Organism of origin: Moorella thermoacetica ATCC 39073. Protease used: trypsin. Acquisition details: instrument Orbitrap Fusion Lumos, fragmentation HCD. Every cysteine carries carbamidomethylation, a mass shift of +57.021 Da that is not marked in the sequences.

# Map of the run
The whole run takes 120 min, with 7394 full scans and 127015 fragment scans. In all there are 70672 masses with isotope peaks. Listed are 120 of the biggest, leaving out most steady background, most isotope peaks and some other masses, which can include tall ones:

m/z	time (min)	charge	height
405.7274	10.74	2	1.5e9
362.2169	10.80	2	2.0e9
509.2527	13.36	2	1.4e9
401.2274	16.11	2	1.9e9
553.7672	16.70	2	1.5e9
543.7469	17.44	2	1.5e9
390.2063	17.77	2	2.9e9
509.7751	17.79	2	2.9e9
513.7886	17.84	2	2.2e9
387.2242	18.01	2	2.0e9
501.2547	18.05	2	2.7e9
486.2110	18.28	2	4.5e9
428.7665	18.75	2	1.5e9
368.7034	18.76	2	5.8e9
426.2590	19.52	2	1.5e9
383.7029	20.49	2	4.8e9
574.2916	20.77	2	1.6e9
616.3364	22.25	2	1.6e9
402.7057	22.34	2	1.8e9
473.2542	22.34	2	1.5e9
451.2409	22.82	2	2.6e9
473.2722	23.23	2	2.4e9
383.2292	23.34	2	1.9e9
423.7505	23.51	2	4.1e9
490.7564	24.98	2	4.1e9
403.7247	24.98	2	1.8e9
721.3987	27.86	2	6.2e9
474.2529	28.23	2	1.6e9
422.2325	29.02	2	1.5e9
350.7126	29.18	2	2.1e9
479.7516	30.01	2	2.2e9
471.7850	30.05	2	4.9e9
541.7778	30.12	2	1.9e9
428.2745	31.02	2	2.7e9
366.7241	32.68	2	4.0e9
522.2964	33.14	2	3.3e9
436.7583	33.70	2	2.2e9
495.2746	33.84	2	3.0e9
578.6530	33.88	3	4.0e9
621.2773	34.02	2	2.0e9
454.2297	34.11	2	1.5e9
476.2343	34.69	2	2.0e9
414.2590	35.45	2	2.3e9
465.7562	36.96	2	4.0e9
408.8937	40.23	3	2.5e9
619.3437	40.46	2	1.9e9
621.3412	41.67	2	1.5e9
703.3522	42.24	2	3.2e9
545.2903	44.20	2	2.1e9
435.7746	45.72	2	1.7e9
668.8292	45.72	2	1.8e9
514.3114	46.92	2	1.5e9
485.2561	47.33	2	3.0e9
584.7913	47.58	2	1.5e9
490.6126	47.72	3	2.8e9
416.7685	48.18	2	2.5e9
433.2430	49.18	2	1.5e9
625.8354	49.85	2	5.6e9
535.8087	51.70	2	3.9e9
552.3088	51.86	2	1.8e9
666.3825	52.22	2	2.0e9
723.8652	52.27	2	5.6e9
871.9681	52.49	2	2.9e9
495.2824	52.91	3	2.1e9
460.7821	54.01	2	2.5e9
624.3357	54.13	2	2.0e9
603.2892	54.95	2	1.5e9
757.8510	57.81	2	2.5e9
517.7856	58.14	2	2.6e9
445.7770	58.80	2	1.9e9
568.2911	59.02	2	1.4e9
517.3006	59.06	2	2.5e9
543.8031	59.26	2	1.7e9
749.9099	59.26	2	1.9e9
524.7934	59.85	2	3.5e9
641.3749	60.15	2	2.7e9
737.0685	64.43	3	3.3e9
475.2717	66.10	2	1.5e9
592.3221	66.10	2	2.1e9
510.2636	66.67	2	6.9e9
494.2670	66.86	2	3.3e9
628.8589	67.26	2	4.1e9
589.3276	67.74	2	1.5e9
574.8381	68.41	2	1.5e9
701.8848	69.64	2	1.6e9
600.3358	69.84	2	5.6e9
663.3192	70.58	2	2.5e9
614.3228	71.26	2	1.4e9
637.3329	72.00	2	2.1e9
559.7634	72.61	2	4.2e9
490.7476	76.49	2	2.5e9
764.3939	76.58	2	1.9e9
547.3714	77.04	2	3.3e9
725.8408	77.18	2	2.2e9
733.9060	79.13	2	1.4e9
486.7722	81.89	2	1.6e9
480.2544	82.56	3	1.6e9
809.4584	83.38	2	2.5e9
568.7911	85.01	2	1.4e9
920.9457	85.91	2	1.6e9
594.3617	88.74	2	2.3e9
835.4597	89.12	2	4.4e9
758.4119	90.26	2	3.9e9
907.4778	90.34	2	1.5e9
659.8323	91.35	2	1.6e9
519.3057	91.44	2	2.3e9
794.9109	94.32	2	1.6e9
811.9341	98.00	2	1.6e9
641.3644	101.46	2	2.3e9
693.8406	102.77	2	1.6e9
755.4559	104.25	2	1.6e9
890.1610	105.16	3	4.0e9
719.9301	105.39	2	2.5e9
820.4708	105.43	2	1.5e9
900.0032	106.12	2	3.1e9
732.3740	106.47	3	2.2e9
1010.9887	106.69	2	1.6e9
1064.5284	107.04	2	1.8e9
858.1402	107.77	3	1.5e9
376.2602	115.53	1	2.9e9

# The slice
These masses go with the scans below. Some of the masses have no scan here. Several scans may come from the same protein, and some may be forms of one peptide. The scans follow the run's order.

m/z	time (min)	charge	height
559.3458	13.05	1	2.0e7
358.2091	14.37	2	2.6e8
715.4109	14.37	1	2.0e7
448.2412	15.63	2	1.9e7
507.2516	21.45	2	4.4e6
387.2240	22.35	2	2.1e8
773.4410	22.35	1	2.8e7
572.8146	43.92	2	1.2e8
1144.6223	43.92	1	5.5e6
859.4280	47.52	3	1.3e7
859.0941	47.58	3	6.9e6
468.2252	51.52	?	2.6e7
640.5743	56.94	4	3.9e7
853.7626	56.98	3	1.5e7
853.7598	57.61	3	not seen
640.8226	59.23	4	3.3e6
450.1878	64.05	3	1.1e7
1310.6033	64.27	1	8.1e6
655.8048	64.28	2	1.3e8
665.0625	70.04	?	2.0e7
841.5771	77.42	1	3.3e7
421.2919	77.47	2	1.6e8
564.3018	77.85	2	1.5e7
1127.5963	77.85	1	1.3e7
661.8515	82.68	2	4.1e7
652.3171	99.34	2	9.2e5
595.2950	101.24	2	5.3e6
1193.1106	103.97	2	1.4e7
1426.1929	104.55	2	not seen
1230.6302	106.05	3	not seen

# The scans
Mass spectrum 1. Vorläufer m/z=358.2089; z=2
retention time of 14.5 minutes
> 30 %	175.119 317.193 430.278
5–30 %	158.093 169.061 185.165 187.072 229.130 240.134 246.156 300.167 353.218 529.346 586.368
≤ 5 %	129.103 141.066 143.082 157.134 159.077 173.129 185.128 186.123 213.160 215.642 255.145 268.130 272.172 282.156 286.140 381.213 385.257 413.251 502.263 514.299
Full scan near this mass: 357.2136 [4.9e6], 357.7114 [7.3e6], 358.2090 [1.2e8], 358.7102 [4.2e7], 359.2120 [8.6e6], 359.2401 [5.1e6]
Peak labels: 175.119 = y1, 246.156 = y2, 317.193 = y3, 430.278 = y4, 215.642 = y4++, 529.346 = y5, 586.368 = y6, 187.072 = b2, 286.140 = b3, 158.093 = y1-NH3, 229.130 = y2-NH3, 300.167 = y3-NH3, 413.251 = y4-NH3, 169.061 = b2-H2O, 268.130 = b3-H2O, 381.213 = b4-H2O, 159.077 = a2, 143.082 = AA internal, 157.134 = IA-CO internal, 185.128 = IA internal, 185.165 = VI-CO internal, 213.160 = VI internal
Possible sequences:
- EGVIAAR (0.98)
From: 5-hydroxybenzimidazole synthase BzaB (bzaB, Q2RHR5) (or a close relative)

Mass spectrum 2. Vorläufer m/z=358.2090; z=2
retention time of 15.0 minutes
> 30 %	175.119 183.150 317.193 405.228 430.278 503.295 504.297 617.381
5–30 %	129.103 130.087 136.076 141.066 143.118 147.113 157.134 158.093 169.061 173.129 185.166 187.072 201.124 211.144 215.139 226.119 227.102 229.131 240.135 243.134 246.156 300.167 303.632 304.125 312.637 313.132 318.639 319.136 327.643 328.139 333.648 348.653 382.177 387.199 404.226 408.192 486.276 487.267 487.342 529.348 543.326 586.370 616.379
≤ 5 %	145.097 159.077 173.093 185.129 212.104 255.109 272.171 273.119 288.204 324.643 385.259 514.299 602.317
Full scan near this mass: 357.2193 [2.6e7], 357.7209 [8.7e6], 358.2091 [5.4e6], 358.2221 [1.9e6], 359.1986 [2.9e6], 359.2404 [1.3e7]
Same precursor as scan 1 and at about the same time. Shared peaks include that scan's b2, y1, y2, y3, y4, y5 and y6.
Peak labels: 175.119 = y1, 246.156 = y2, 317.193 = y3, 430.278 = y4, 529.348 = y5, 586.370 = y6, 187.072 = b2, 158.093 = y1-NH3, 229.131 = y2-NH3, 300.167 = y3-NH3, 169.061 = b2-H2O, 159.077 = a2
Possible sequences:
- EGVIAAR (0.95)
From: 5-hydroxybenzimidazole synthase BzaB (bzaB, Q2RHR5) (or a close relative)

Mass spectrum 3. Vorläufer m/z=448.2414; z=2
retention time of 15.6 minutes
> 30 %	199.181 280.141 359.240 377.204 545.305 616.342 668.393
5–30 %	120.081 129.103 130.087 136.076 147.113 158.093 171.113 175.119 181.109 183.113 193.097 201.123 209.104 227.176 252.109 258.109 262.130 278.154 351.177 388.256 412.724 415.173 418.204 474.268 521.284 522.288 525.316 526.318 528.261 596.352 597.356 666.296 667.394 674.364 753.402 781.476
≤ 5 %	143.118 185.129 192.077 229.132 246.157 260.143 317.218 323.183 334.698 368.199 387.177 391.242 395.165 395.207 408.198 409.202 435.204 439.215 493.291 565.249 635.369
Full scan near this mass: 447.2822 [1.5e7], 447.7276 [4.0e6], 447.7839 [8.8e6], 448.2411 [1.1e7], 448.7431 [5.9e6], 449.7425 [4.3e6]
Peak labels: 175.119 = y1, 246.157 = y2, 359.240 = y3, 474.268 = y4, 545.305 = y5, 616.342 = y6, 753.402 = y7, 377.204 = y7++, 412.724 = y8++, 280.141 = b3, 351.177 = b4, 158.093 = y1-NH3, 229.132 = y2-NH3, 368.199 = y7-H2O++, 262.130 = b3-H2O, 323.183 = a4, 181.109 = AH-CO internal, 185.129 = LA internal, 209.104 = AH internal, 258.109 = AAD internal, 395.165 = HAAD internal
Possible sequences:
- AAHAADLAR (0.99)
From: 5-hydroxybenzimidazole synthase BzaB (bzaB, Q2RHR5)

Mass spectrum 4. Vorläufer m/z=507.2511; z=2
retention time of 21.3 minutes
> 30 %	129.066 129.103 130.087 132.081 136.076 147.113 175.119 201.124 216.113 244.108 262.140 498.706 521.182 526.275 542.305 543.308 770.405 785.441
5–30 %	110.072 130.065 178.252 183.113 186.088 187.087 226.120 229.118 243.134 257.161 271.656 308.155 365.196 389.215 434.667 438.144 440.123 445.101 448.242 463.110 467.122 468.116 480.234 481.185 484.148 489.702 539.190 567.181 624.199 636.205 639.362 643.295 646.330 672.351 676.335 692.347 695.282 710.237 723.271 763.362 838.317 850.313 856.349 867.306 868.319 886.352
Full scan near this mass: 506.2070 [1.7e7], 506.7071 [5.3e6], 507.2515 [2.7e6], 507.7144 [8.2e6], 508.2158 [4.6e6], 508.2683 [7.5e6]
Peak labels: 147.113 = y1, 389.215 = y3, 526.275 = y4, 639.362 = y5, 770.405 = y6, 244.108 = b2, 129.103 = y1-H2O, 130.087 = y1-NH3, 257.161 = y2-H2O, 216.113 = a2, 365.196 = LHN internal, 110.072 = imm H
Possible sequences:
- GWMLHNQK (0.99)
From: 5-hydroxybenzimidazole synthase BzaB (bzaB, Q2RHR5)

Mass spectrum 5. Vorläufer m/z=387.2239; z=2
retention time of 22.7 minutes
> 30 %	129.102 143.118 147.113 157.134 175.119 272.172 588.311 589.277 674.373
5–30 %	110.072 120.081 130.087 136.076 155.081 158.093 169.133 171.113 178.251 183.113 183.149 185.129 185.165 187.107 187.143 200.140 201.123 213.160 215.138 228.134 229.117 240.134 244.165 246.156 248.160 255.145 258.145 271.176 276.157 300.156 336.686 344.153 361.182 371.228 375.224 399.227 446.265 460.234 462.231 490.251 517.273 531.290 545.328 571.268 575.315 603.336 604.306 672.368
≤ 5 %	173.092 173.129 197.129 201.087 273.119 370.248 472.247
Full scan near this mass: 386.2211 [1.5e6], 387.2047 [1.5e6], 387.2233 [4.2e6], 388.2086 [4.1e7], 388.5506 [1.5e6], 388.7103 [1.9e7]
Peak labels: 147.113 = y1, 276.157 = y2, 375.224 = y3, 490.251 = y4, 603.336 = y5, 674.373 = y6, 171.113 = b2, 399.227 = b4, 129.102 = y1-H2O, 130.087 = y1-NH3, 258.145 = y2-H2O, 143.118 = a2, 371.228 = a4, 300.156 = ALD internal
Possible sequences:
- VALDVEK (0.99)
From: 5-hydroxybenzimidazole synthase BzaB (bzaB, Q2RHR5)

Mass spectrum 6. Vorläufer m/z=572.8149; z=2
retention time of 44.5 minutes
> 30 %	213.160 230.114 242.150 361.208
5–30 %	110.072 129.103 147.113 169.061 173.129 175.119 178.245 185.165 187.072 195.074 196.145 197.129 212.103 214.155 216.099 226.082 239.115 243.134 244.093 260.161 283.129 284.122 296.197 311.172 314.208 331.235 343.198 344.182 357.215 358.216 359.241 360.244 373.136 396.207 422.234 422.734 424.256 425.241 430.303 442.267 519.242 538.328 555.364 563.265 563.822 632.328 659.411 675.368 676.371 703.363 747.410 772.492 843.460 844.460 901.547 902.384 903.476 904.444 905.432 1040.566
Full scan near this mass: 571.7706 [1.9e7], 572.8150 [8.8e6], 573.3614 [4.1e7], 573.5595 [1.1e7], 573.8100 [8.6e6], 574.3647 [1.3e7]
Peak labels: 147.113 = y1, 519.242 = y4, 632.328 = y5, 703.363 = y6, 903.476 = y8, 242.150 = b2, 442.267 = b4, 129.103 = y1-H2O, 311.172 = b3-H2O, 424.256 = b4-H2O, 425.241 = b4-NH3, 214.155 = a2
Possible sequences:
- QISLAIDQEK (0.99)
From: 5-hydroxybenzimidazole synthase BzaB (bzaB, Q2RHR5)

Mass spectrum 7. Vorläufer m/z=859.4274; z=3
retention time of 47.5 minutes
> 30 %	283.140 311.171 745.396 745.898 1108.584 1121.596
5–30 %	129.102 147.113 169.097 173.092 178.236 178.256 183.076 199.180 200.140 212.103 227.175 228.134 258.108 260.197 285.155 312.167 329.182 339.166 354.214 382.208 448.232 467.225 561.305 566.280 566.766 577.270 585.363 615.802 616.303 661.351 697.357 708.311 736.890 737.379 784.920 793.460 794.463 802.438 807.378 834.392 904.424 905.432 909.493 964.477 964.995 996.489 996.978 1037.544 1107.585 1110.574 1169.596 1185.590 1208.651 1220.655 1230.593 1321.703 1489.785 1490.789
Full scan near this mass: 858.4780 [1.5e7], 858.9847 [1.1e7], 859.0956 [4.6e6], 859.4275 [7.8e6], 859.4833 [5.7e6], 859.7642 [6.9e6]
Peak labels: 147.113 = y1, 1169.596 = y10, 996.489 = y18++, 258.108 = b3, 129.102 = y1-H2O, 183.076 = b2-H2O, 339.166 = b4-H2O, 467.225 = b5-H2O, 173.092 = a2
Possible sequences:
- EAGVQVM[Oxidation]VEGPGHVPLNHVETTMK selected as M+1 (0.45)
- EAGVQVMVEGPGHVPLNHVETTM[Oxidation]K selected as M+1 (0.15)
Positional isomers that this scan does not fully resolve.
From: 5-hydroxybenzimidazole synthase BzaB (bzaB, Q2RHR5), if the peptide is right

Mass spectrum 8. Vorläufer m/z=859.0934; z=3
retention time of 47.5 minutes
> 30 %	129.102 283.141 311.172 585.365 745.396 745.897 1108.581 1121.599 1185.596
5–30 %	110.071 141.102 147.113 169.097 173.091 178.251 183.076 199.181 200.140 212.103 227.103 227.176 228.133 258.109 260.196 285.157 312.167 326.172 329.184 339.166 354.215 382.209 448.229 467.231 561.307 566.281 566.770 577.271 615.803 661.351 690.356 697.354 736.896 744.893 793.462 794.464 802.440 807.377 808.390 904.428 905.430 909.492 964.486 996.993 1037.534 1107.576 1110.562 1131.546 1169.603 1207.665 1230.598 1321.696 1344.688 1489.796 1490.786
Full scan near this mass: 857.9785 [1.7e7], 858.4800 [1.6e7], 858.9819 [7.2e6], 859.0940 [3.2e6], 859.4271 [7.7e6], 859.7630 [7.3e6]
Peak labels: 147.113 = y1, 1185.596 = y10, 258.109 = b3, 129.102 = y1-H2O, 1121.599 = y10-CH4SO, 808.390 = y15-NH3++, 183.076 = b2-H2O, 339.166 = b4-H2O, 467.231 = b5-H2O, 173.091 = a2, 110.071 = imm H
Possible sequences:
- EAGVQVMVEGPGHVPLNHVETTM[Oxidation]K (0.35)
- EAGVQVM[Oxidation]VEGPGHVPLNHVETTMK (0.25)
Positional isomers that this scan does not fully resolve.
From: 5-hydroxybenzimidazole synthase BzaB (bzaB, Q2RHR5), if the peptide is right

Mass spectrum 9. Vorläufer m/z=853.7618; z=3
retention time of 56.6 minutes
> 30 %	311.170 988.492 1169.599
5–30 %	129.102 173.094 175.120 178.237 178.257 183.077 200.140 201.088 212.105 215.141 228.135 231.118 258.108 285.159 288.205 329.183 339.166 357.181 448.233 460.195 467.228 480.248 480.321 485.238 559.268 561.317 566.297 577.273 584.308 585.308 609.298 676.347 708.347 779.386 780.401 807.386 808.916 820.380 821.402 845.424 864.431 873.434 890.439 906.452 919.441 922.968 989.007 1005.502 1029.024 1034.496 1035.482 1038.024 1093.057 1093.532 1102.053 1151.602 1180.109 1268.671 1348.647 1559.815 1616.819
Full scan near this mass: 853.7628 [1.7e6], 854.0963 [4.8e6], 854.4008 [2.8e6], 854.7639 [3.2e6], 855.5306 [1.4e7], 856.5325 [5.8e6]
Peak labels: 480.248 = y4, 609.298 = y5, 708.347 = y6, 845.424 = y7, 1169.599 = y10, 585.308 = y10++, 1268.671 = y11, 1559.815 = y14, 780.401 = y14++, 1616.819 = y15, 808.916 = y15++, 873.434 = y16++, 922.968 = y17++, 988.492 = y18++, 1038.024 = y19++, 1102.053 = y20++, 1151.602 = y21++, 1180.109 = y22++, 201.088 = b2, 258.108 = b3, 357.181 = b4, 485.238 = b5, 584.308 = b6, 129.102 = y1-H2O, 864.431 = y16-H2O++, 1029.024 = y19-H2O++, 1093.057 = y20-H2O++, 1093.532 = y20-NH3++, 183.077 = b2-H2O, 339.166 = b4-H2O, 467.228 = b5-H2O, 566.297 = b6-H2O, 173.094 = a2, 329.183 = a4, 200.140 = VQ-CO internal, 212.105 = GPG internal, 228.135 = VQ internal, 231.118 = VM internal, 285.159 = GVQ internal, 561.317 = PLNHV internal
Possible sequences:
- EAGVQVMVEGPGHVPLNHVETTMK (0.99)
From: 5-hydroxybenzimidazole synthase BzaB (bzaB, Q2RHR5)

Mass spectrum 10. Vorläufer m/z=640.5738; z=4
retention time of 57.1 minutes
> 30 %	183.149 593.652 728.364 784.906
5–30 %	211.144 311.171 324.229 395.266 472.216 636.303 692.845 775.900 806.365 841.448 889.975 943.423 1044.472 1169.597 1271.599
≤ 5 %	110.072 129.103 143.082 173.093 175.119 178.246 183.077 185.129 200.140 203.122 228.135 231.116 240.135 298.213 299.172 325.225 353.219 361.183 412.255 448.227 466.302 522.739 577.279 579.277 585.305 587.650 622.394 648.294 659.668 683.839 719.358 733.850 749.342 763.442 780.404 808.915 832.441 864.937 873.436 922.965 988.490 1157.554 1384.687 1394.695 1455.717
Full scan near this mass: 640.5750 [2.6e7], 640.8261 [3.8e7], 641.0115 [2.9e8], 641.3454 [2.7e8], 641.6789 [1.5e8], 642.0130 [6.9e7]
The same neutral mass as scan 9, in a different charge state and at about the same time. The peaks in common include that scan's y10, y10++, y14++, y15++, y16++, y17++ and y18++.
Peak labels: 1169.597 = y10, 585.305 = y10++, 780.404 = y14++, 808.915 = y15++, 873.436 = y16++, 922.965 = y17++, 988.490 = y18++, 129.103 = y1-H2O, 183.077 = b2-H2O, 173.093 = a2, 110.072 = imm H
Possible sequences:
- EAGVQVMVEGPGHVPLNHVETTMK (0.90)
From: 5-hydroxybenzimidazole synthase BzaB (bzaB, Q2RHR5)
Likely interfering peptide: AAPIIAINLTHGTGTEADR, 3+, precursor 641.01. Ions: 143.082 = b2, 175.119 = y1, 240.135 = b3, 353.219 = b4, 361.183 = y3, 466.302 = b5, 648.294 = y6, 749.342 = y7, 806.365 = y8, 943.423 = y9, 1044.472 = y10, 1157.554 = y11, 1271.599 = y12, 1384.687 = y13, 1455.717 = y14

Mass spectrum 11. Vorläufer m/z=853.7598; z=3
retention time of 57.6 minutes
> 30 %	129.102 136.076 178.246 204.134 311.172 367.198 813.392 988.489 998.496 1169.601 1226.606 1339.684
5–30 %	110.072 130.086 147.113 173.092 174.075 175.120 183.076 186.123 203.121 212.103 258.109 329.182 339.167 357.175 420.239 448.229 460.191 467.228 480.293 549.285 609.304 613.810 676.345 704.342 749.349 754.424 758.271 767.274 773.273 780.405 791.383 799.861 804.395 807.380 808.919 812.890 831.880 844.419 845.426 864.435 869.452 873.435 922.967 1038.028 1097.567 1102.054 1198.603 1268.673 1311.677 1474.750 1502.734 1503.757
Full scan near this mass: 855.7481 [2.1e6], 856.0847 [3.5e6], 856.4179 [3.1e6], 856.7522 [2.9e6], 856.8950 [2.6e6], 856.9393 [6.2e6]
The same precursor as scan 9. Shared peaks include scan 9's y11, y14++, y15++, y16++, y17++, y18++, y19++ and y20++.
Peak labels: 147.113 = y1, 845.426 = y7, 1169.601 = y10, 1268.673 = y11, 780.405 = y14++, 808.919 = y15++, 873.435 = y16++, 922.967 = y17++, 988.489 = y18++, 1038.028 = y19++, 1102.054 = y20++, 258.109 = b3, 357.175 = b4, 129.102 = y1-H2O, 130.086 = y1-NH3, 864.435 = y16-H2O++, 183.076 = b2-H2O, 339.167 = b4-H2O, 467.228 = b5-H2O, 173.092 = a2, 329.182 = a4, 212.103 = GPG internal, 110.072 = imm H
Possible sequences:
- EAGVQVMVEGPGHVPLNHVETTMK (0.99)
From: 5-hydroxybenzimidazole synthase BzaB (bzaB, Q2RHR5)

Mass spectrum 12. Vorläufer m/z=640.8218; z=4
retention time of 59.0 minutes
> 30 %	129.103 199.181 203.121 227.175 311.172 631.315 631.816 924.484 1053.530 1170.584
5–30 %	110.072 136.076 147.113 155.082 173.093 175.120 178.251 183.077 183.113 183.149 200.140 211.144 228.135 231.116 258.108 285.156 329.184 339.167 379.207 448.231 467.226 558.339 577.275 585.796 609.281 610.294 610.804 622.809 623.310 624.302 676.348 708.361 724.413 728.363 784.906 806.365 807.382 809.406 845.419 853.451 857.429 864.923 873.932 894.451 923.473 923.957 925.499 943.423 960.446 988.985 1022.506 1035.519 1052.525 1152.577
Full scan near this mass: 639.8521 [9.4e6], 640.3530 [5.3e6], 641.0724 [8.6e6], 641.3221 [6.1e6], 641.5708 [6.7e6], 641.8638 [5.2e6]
Against scan 10, the neutral mass is about 0.99 Da heavier. Shifted by that mass, divided by the ion's charge: that scan's y10 to 1170.584, y10++ to 585.796, y15++ to 809.406, y16++ to 873.932, y18++ to 988.985.
Peak labels: 147.113 = y1, 708.361 = y6, 845.419 = y7, 960.446 = y8, 1170.584 = y10, 585.796 = y10++, 809.406 = y15++, 873.932 = y16++, 988.985 = y18++, 258.108 = b3, 129.103 = y1-H2O, 943.423 = y8-NH3, 1152.577 = y10-H2O, 864.923 = y16-H2O++, 183.077 = b2-H2O, 339.167 = b4-H2O, 467.226 = b5-H2O, 173.093 = a2, 228.135 = AGV internal, 285.156 = GVQ internal, 110.072 = imm H
Possible sequences:
- EAGVQVMVEGPGHVPLN[Deamidated]HVETTMK (0.98)
From: 5-hydroxybenzimidazole synthase BzaB (bzaB, Q2RHR5)

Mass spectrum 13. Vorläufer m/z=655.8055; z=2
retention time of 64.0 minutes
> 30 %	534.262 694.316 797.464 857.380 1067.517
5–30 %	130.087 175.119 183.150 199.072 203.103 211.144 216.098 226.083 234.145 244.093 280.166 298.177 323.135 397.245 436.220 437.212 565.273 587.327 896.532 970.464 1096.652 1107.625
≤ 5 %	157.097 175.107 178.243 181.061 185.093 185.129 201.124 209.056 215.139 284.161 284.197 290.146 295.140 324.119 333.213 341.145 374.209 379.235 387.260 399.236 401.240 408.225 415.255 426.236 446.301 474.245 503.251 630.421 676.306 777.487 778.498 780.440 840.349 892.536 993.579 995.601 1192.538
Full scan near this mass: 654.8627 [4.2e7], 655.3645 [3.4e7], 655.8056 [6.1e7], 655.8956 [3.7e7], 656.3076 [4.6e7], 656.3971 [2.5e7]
Peak labels: 175.119 = y1, 290.146 = y2, 437.212 = y3, 565.273 = y4, 694.316 = y5, 857.380 = y6, 970.464 = y7, 1067.517 = y8, 534.262 = y8++, 244.093 = b2, 341.145 = b3, 676.306 = y5-H2O, 840.349 = y6-NH3, 226.083 = b2-H2O, 323.135 = b3-H2O, 324.119 = b3-NH3, 436.220 = b4-H2O, 216.098 = a2, 183.150 = PL-CO internal, 211.144 = PL internal, 374.209 = PLY internal, 503.251 = PLYE internal
Possible sequences:
- ENPLYEQFDR (0.99)
From: 5-hydroxybenzimidazole synthase BzaB (bzaB, Q2RHR5)
Likely interfering peptide: LTTVVPIIGGGQR, 2+, precursor 655.89. Ions: 215.139 = b2, 415.255 = b4, 474.245 = y5, 587.327 = y6, 797.464 = y8, 896.532 = y9, 995.601 = y10, 1096.652 = y11

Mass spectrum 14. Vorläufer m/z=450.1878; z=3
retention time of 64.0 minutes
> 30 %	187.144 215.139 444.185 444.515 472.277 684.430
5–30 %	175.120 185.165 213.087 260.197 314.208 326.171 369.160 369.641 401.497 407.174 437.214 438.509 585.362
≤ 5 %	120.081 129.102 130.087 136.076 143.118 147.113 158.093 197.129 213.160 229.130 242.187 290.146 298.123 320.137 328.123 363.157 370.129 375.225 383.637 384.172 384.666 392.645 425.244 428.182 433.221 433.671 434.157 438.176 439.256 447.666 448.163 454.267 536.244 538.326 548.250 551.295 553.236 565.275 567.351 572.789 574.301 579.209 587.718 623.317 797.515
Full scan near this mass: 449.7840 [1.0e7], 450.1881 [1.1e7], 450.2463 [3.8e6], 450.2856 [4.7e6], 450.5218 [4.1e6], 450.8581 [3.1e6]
Compared with scan 13, this peptide measures about 37.95 Da heavier. Recurring here: scan 13's y1, y2, y3 and y4. Shifted by that mass, divided by the ion's charge: that scan's y8++ to 553.236.
Peak labels: 175.120 = y1, 290.146 = y2, 437.214 = y3, 565.275 = y4, 448.163 = y6++, 553.236 = y8++, 369.160 = y8+++, 407.174 = y9+++, 158.093 = y1-NH3, 548.250 = y4-NH3, 444.185 = precursor-H2O+++, 444.515 = precursor-NH3+++, 120.081 = imm F, 136.076 = imm Y
Possible sequences:
- ENPLYEQFDR with a calcium ion in place of two protons (+37.947 Da) (unlocalised) (0.75)
From: 5-hydroxybenzimidazole synthase BzaB (bzaB, Q2RHR5), if the peptide is right

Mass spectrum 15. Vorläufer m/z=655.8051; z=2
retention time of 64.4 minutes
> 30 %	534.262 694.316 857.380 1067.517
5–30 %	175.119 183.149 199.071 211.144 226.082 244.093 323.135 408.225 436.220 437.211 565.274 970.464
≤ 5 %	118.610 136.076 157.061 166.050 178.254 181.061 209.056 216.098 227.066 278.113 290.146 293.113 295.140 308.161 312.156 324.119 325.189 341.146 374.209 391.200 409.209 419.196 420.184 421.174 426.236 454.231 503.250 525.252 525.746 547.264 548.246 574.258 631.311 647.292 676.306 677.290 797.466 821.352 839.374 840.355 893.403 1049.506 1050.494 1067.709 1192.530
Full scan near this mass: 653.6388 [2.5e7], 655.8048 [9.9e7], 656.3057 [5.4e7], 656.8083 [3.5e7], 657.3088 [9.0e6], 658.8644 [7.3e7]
Same precursor as scan 13 and at about the same time. The peaks in common include scan 13's y2, y3, y4, y5, y6, y7, y8 and y8++.
Peak labels: 175.119 = y1, 290.146 = y2, 437.211 = y3, 565.274 = y4, 694.316 = y5, 857.380 = y6, 970.464 = y7, 1067.517 = y8, 534.262 = y8++, 244.093 = b2, 341.146 = b3, 454.231 = b4, 420.184 = y3-NH3, 547.264 = y4-H2O, 548.246 = y4-NH3, 676.306 = y5-H2O, 677.290 = y5-NH3, 839.374 = y6-H2O, 840.355 = y6-NH3, 1049.506 = y8-H2O, 1050.494 = y8-NH3, 525.252 = y8-H2O++, 525.746 = y8-NH3++, 226.082 = b2-H2O, 227.066 = b2-NH3, 323.135 = b3-H2O, 324.119 = b3-NH3, 436.220 = b4-H2O, 216.098 = a2, 426.236 = a4, 647.292 = precursor-NH3++, 183.149 = PL-CO internal, 211.144 = PL internal, 293.113 = YE internal, 325.189 = NPL internal, 374.209 = PLY internal, 421.174 = YEQ internal, 503.250 = PLYE internal, 631.311 = PLYEQ internal, 136.076 = imm Y
Possible sequences:
- ENPLYEQFDR (0.99)
From: 5-hydroxybenzimidazole synthase BzaB (bzaB, Q2RHR5)

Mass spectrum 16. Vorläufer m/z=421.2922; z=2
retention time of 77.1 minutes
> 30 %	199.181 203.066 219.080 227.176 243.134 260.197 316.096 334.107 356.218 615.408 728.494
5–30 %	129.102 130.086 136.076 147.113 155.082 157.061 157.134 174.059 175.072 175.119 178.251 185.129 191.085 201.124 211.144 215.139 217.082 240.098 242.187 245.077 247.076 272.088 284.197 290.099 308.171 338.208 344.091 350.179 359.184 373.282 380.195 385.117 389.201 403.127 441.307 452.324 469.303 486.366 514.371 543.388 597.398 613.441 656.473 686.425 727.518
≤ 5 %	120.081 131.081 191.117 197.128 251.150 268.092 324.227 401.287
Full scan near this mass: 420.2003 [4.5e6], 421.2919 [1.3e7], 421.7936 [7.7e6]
Peak labels: 147.113 = y1, 260.197 = y2, 373.282 = y3, 486.366 = y4, 615.408 = y5, 728.494 = y6, 227.176 = b2, 356.218 = b3, 469.303 = b4, 129.102 = y1-H2O, 130.086 = y1-NH3, 242.187 = y2-H2O, 597.398 = y5-H2O, 338.208 = b3-H2O, 199.181 = a2, 441.307 = a4
Possible sequences:
- LLEILLK (0.95)
From: 5-hydroxybenzimidazole synthase BzaB (bzaB, Q2RHR5)

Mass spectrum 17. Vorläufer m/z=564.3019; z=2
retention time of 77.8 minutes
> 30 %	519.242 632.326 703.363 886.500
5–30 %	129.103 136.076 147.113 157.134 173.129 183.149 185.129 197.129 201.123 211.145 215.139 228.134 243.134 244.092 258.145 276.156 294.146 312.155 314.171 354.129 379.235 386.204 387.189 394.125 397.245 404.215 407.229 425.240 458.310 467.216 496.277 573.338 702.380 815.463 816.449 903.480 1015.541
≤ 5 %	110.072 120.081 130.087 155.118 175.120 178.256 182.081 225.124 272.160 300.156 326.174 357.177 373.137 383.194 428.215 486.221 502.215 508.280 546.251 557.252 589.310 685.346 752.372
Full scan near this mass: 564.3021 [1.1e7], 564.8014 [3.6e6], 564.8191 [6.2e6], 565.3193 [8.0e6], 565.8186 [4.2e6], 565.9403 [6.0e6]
Compared with scan 6, the neutral mass is about 17.03 Da lighter. Shared peaks include scan 6's y1, y4, y5, y6 and y8. Moved by the same mass: scan 6's b2 to 225.124, b4 to 425.240.
Peak labels: 147.113 = y1, 276.156 = y2, 404.215 = y3, 519.242 = y4, 632.326 = y5, 703.363 = y6, 816.449 = y7, 903.480 = y8, 225.124 = b2, 312.155 = b3, 425.240 = b4, 496.277 = b5, 129.103 = y1-H2O, 130.087 = y1-NH3, 258.145 = y2-H2O, 386.204 = y3-H2O, 387.189 = y3-NH3, 502.215 = y4-NH3, 685.346 = y6-H2O, 294.146 = b3-H2O, 407.229 = b4-H2O, 197.129 = a2, 397.245 = a4, 157.134 = LA-CO internal, 173.129 = IS-CO internal, 185.129 = LA internal, 201.123 = IS internal, 244.092 = DQ internal, 272.160 = SLA internal, 300.156 = AID internal, 357.177 = IDQ internal, 373.137 = DQE internal, 428.215 = AIDQ internal, 486.221 = IDQE internal
Possible sequences:
- [Gln->pyro-Glu]-QISLAIDQEK (0.99)
From: 5-hydroxybenzimidazole synthase BzaB (bzaB, Q2RHR5)
Likely interfering peptide: LEALEDLGIR, 2+, precursor 564.82. Ions: 175.120 = y1, 243.134 = b2, 314.171 = b3, 458.310 = y4, 573.338 = y5, 702.380 = y6, 815.463 = y7, 886.500 = y8, 1015.541 = y9

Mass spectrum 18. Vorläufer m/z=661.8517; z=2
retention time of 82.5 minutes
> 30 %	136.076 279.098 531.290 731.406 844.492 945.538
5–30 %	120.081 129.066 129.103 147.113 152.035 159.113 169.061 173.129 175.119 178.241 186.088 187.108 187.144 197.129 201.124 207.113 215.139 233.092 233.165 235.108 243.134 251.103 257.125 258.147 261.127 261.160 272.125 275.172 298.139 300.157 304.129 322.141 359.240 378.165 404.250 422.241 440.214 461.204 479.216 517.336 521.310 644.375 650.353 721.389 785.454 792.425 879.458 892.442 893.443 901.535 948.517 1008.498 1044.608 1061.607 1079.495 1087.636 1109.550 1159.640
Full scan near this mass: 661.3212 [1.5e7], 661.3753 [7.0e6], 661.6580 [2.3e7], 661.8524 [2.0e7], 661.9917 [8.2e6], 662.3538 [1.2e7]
Peak labels: 175.119 = y1, 359.240 = y3, 531.290 = y5, 644.375 = y6, 731.406 = y7, 844.492 = y8, 945.538 = y9, 1044.608 = y10, 1159.640 = y11, 279.098 = b2, 378.165 = b3, 479.216 = b4, 461.204 = b4-H2O, 251.103 = a2, 173.129 = VT-CO internal, 187.144 = TL-CO internal, 197.129 = TL-H2O internal, 201.124 = VT internal, 215.139 = TL internal, 258.147 = SLG internal, 300.157 = DAI internal, 136.076 = imm Y
Possible sequences:
- YDVTLSLGDAIR (0.99)
From: 5-hydroxybenzimidazole synthase BzaB (bzaB, Q2RHR5)

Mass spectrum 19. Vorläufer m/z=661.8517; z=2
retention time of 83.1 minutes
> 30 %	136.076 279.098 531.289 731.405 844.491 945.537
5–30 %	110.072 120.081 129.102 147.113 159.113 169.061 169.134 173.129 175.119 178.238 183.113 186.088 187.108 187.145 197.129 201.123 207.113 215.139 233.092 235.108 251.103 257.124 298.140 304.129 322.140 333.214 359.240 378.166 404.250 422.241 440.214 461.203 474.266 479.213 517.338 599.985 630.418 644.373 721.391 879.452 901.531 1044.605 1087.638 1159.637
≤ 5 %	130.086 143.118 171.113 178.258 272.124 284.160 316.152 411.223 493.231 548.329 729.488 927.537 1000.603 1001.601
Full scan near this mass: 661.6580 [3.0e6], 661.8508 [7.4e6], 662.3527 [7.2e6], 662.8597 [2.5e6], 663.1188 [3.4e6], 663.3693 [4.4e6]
Same precursor as scan 18. The peaks in common include that scan's y3, y5, y6, y7, y8, y9, y10 and y11.
Peak labels: 175.119 = y1, 359.240 = y3, 474.266 = y4, 531.289 = y5, 644.373 = y6, 731.405 = y7, 844.491 = y8, 945.537 = y9, 1044.605 = y10, 1159.637 = y11, 279.098 = b2, 378.166 = b3, 479.213 = b4, 461.203 = b4-H2O, 251.103 = a2, 143.118 = LG-CO internal, 171.113 = LG internal, 173.129 = VT-CO internal, 183.113 = VT-H2O internal, 187.145 = TL-CO internal, 197.129 = TL-H2O internal, 201.123 = VT internal, 215.139 = TL internal, 298.140 = DVT-H2O internal, 316.152 = DVT internal, 136.076 = imm Y
Possible sequences:
- YDVTLSLGDAIR (0.99)
From: 5-hydroxybenzimidazole synthase BzaB (bzaB, Q2RHR5)

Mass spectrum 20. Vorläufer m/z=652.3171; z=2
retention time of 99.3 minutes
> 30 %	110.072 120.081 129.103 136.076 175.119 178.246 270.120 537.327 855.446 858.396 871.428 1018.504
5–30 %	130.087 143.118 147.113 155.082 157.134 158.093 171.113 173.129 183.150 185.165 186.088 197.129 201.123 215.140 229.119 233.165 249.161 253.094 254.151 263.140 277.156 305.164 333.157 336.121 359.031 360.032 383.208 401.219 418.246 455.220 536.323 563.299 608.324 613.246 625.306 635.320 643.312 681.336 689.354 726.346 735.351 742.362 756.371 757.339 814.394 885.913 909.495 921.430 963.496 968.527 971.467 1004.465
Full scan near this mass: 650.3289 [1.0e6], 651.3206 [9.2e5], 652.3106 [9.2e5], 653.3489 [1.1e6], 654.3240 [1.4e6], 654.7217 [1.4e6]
Peak labels: 270.120 = y2, 383.208 = y3, 757.339 = y6, 858.396 = y7, 971.467 = y8, 186.088 = b3, 333.157 = b4, 921.430 = b9, 253.094 = y2-NH3, 158.093 = a3, 305.164 = a4, 643.312 = precursor-H2O++, 110.072 = imm H, 120.081 = imm F
Possible sequences:
- GGAFLTGWMLHN (0.99)
From: 5-hydroxybenzimidazole synthase BzaB (bzaB, Q2RHR5)

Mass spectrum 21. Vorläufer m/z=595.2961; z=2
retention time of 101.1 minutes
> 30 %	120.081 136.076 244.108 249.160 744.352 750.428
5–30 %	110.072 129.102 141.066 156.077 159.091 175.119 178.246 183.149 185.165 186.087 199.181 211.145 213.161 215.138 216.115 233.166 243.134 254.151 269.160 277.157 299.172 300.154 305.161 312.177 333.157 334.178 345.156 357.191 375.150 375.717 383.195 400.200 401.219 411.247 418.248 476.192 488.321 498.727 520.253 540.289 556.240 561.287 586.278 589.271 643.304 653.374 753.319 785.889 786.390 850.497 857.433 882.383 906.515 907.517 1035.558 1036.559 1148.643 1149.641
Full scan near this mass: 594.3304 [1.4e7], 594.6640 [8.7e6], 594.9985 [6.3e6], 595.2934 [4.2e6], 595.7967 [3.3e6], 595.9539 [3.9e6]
Compared with scan 20, this peptide measures about 114.04 Da lighter. Recurring here: scan 20's b3 and b4. Moved by the same mass: scan 20's y2 to 156.077 (y1 here), y3 to 269.160 (y2 here), y6 to 643.304 (y5 here), y7 to 744.352 (y6 here), y8 to 857.433 (y7 here).
Peak labels: 156.077 = y1, 269.160 = y2, 400.200 = y3, 586.278 = y4, 643.304 = y5, 744.352 = y6, 857.433 = y7, 186.087 = b3, 333.157 = b4, 305.161 = a4, 345.156 = TGW internal, 375.150 = GWM internal, 476.192 = TGWM internal, 110.072 = imm H, 120.081 = imm F, 159.091 = imm W
Possible sequences:
- GGAFLTGWMLH (0.99)
From: 5-hydroxybenzimidazole synthase BzaB (bzaB, Q2RHR5)

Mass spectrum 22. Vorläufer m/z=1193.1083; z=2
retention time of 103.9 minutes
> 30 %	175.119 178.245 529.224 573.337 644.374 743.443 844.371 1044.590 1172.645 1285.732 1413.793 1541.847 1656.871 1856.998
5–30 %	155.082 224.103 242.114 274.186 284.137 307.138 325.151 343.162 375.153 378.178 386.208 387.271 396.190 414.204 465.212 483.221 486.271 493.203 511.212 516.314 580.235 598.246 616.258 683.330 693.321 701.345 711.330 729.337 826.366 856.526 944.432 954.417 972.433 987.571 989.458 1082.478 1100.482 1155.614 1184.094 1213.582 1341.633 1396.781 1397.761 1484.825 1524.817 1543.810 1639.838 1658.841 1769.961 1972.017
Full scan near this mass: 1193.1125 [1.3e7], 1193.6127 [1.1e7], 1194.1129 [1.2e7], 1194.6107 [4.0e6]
Peak labels: 175.119 = y1, 274.186 = y2, 387.271 = y3, 516.314 = y4, 573.337 = y5, 644.374 = y6, 743.443 = y7, 856.526 = y8, 987.571 = y9, 1044.590 = y10, 1172.645 = y11, 1285.732 = y12, 1413.793 = y13, 1484.825 = y14, 1541.847 = y15, 1656.871 = y16, 1769.961 = y17, 1856.998 = y18, 1972.017 = y19, 155.082 = b2, 242.114 = b3, 343.162 = b4, 414.204 = b5, 529.224 = b6, 616.258 = b7, 729.337 = b8, 844.371 = b9, 972.433 = b11, 1100.482 = b12, 1213.582 = b13, 1341.633 = b14, 1155.614 = y11-NH3, 1524.817 = y15-NH3, 1639.838 = y16-NH3, 224.103 = b3-H2O, 325.151 = b4-H2O, 396.190 = b5-H2O, 511.212 = b6-H2O, 598.246 = b7-H2O, 711.330 = b8-H2O, 826.366 = b9-H2O, 954.417 = b11-H2O, 1082.478 = b12-H2O, 701.345 = a8, 944.432 = a11, 1184.094 = precursor-H2O++, 375.153 = STAD internal
Possible sequences:
- PGSTADSLDGAQLQGMIVAGELVR (0.99)
From: 5-hydroxybenzimidazole synthase BzaB (bzaB, Q2RHR5)

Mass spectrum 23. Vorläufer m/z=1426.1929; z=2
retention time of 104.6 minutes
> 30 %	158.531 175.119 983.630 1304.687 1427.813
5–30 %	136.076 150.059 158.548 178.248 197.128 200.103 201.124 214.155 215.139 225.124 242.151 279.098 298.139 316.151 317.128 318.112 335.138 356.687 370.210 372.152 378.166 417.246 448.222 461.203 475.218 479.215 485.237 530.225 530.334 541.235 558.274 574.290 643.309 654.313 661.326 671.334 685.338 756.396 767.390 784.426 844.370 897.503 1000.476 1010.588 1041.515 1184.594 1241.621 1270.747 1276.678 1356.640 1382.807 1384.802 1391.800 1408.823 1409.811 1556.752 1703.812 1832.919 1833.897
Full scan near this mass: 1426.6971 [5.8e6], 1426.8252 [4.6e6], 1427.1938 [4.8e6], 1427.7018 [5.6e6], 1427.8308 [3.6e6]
Compared with scan 18, this peptide measures about 1528.68 Da heavier. Shared peaks include scan 18's b2, b3 and b4. Shifted by that mass: that scan's y1 to 1703.812 (y17 here).
Peak labels: 150.059 = y1, 335.138 = y3, 448.222 = y4, 1703.812 = y17, 279.098 = b2, 378.166 = b3, 479.215 = b4, 1304.687 = b12, 1832.919 = b18, 317.128 = y3-H2O, 318.112 = y3-NH3, 461.203 = b4-H2O, 574.290 = b5-H2O, 661.326 = b6-H2O, 298.139 = DVT-H2O internal, 316.151 = DVT internal, 370.210 = QLQ internal, 372.152 = DGAQ internal, 136.076 = imm Y
Possible sequences:
- YDVTLSLGDAIRPGSTADSLDGAQLQGM (0.90)
From: 5-hydroxybenzimidazole synthase BzaB (bzaB, Q2RHR5)

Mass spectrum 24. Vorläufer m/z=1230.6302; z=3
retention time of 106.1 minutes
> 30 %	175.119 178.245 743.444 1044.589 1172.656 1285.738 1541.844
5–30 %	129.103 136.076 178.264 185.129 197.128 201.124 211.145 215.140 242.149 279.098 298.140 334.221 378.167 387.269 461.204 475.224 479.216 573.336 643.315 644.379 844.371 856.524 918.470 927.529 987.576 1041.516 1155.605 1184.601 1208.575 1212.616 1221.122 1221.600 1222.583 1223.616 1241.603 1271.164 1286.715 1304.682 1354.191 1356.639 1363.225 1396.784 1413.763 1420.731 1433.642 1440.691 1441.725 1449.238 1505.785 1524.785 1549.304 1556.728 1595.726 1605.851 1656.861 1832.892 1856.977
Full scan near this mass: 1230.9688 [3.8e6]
Peak labels: 175.119 = y1, 387.269 = y3, 573.336 = y5, 644.379 = y6, 743.444 = y7, 856.524 = y8, 987.576 = y9, 1044.589 = y10, 1172.656 = y11, 1285.738 = y12, 1413.763 = y13, 1541.844 = y15, 1656.861 = y16, 1856.977 = y18, 1271.164 = y25++, 1363.225 = y27++, 1420.731 = y28++, 1449.238 = y29++, 1505.785 = y30++, 1549.304 = y31++, 1605.851 = y32++, 279.098 = b2, 378.167 = b3, 479.216 = b4, 1304.682 = b12, 1832.892 = b18, 1155.605 = y11-NH3, 1396.784 = y13-NH3, 1184.601 = y24-NH3++, 1354.191 = y27-H2O++, 461.204 = b4-H2O, 1441.725 = b14-NH3, 185.129 = AI internal, 197.128 = TL-H2O internal, 201.124 = VT internal, 215.140 = TL internal, 242.149 = QL internal, 136.076 = imm Y
Possible sequences:
- YDVTLSLGDAIRPGSTADSLDGAQLQGMIVAGELVR selected as M+1 (0.99)
From: 5-hydroxybenzimidazole synthase BzaB (bzaB, Q2RHR5)

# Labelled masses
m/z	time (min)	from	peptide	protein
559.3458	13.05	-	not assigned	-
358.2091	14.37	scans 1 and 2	EGVIAAR	bzaB (or a close relative)
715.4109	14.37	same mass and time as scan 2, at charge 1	EGVIAAR	bzaB (or a close relative)
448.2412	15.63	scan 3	AAHAADLAR	bzaB
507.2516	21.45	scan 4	GWMLHNQK	bzaB
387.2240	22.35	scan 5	VALDVEK	bzaB
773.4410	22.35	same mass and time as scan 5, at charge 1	VALDVEK	bzaB
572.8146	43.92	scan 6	QISLAIDQEK	bzaB
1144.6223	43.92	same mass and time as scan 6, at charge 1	QISLAIDQEK	bzaB
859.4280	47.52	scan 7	EAGVQVM[Oxidation]VEGPGHVPLNHVETTMK selected as M+1 (only a guess)	bzaB, if the peptide is right
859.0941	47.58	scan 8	EAGVQVMVEGPGHVPLNHVETTM[Oxidation]K (only a guess)	bzaB, if the peptide is right
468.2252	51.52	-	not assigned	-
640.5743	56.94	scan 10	EAGVQVMVEGPGHVPLNHVETTMK	bzaB
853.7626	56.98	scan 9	EAGVQVMVEGPGHVPLNHVETTMK	bzaB
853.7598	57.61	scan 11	EAGVQVMVEGPGHVPLNHVETTMK	bzaB
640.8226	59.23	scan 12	EAGVQVMVEGPGHVPLN[Deamidated]HVETTMK	bzaB
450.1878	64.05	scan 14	ENPLYEQFDR with a calcium ion in place of two protons (+37.947 Da) (unlocalised) (uncertain)	bzaB, if the peptide is right
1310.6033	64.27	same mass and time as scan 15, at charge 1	ENPLYEQFDR	bzaB
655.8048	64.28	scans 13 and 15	ENPLYEQFDR	bzaB
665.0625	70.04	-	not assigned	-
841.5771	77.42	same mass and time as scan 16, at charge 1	LLEILLK	bzaB
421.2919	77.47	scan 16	LLEILLK	bzaB
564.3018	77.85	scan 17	[Gln->pyro-Glu]-QISLAIDQEK	bzaB
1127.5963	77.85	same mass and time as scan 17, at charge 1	[Gln->pyro-Glu]-QISLAIDQEK	bzaB
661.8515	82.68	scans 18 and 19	YDVTLSLGDAIR	bzaB
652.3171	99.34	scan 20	GGAFLTGWMLHN	bzaB
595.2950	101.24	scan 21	GGAFLTGWMLH	bzaB
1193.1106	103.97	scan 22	PGSTADSLDGAQLQGMIVAGELVR	bzaB
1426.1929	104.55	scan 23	YDVTLSLGDAIRPGSTADSLDGAQLQGM	bzaB
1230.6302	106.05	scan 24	YDVTLSLGDAIRPGSTADSLDGAQLQGMIVAGELVR selected as M+1	bzaB

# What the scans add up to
- Scans 1, 2, 3, 4, 5, 6, 9, 10, 11, 12, 13, 15, 16, 17, 18, 19, 20, 21, 22, 23 and 24: 14 peptides of 5-hydroxybenzimidazole synthase BzaB (bzaB, Q2RHR5). These scans cover residues 187-253, 257-280, 344-350, 352-360 and 377-393 of its 426 residues. 1 of the peptides could also come from a close relative. Scans 7, 8 and 14 may belong here too.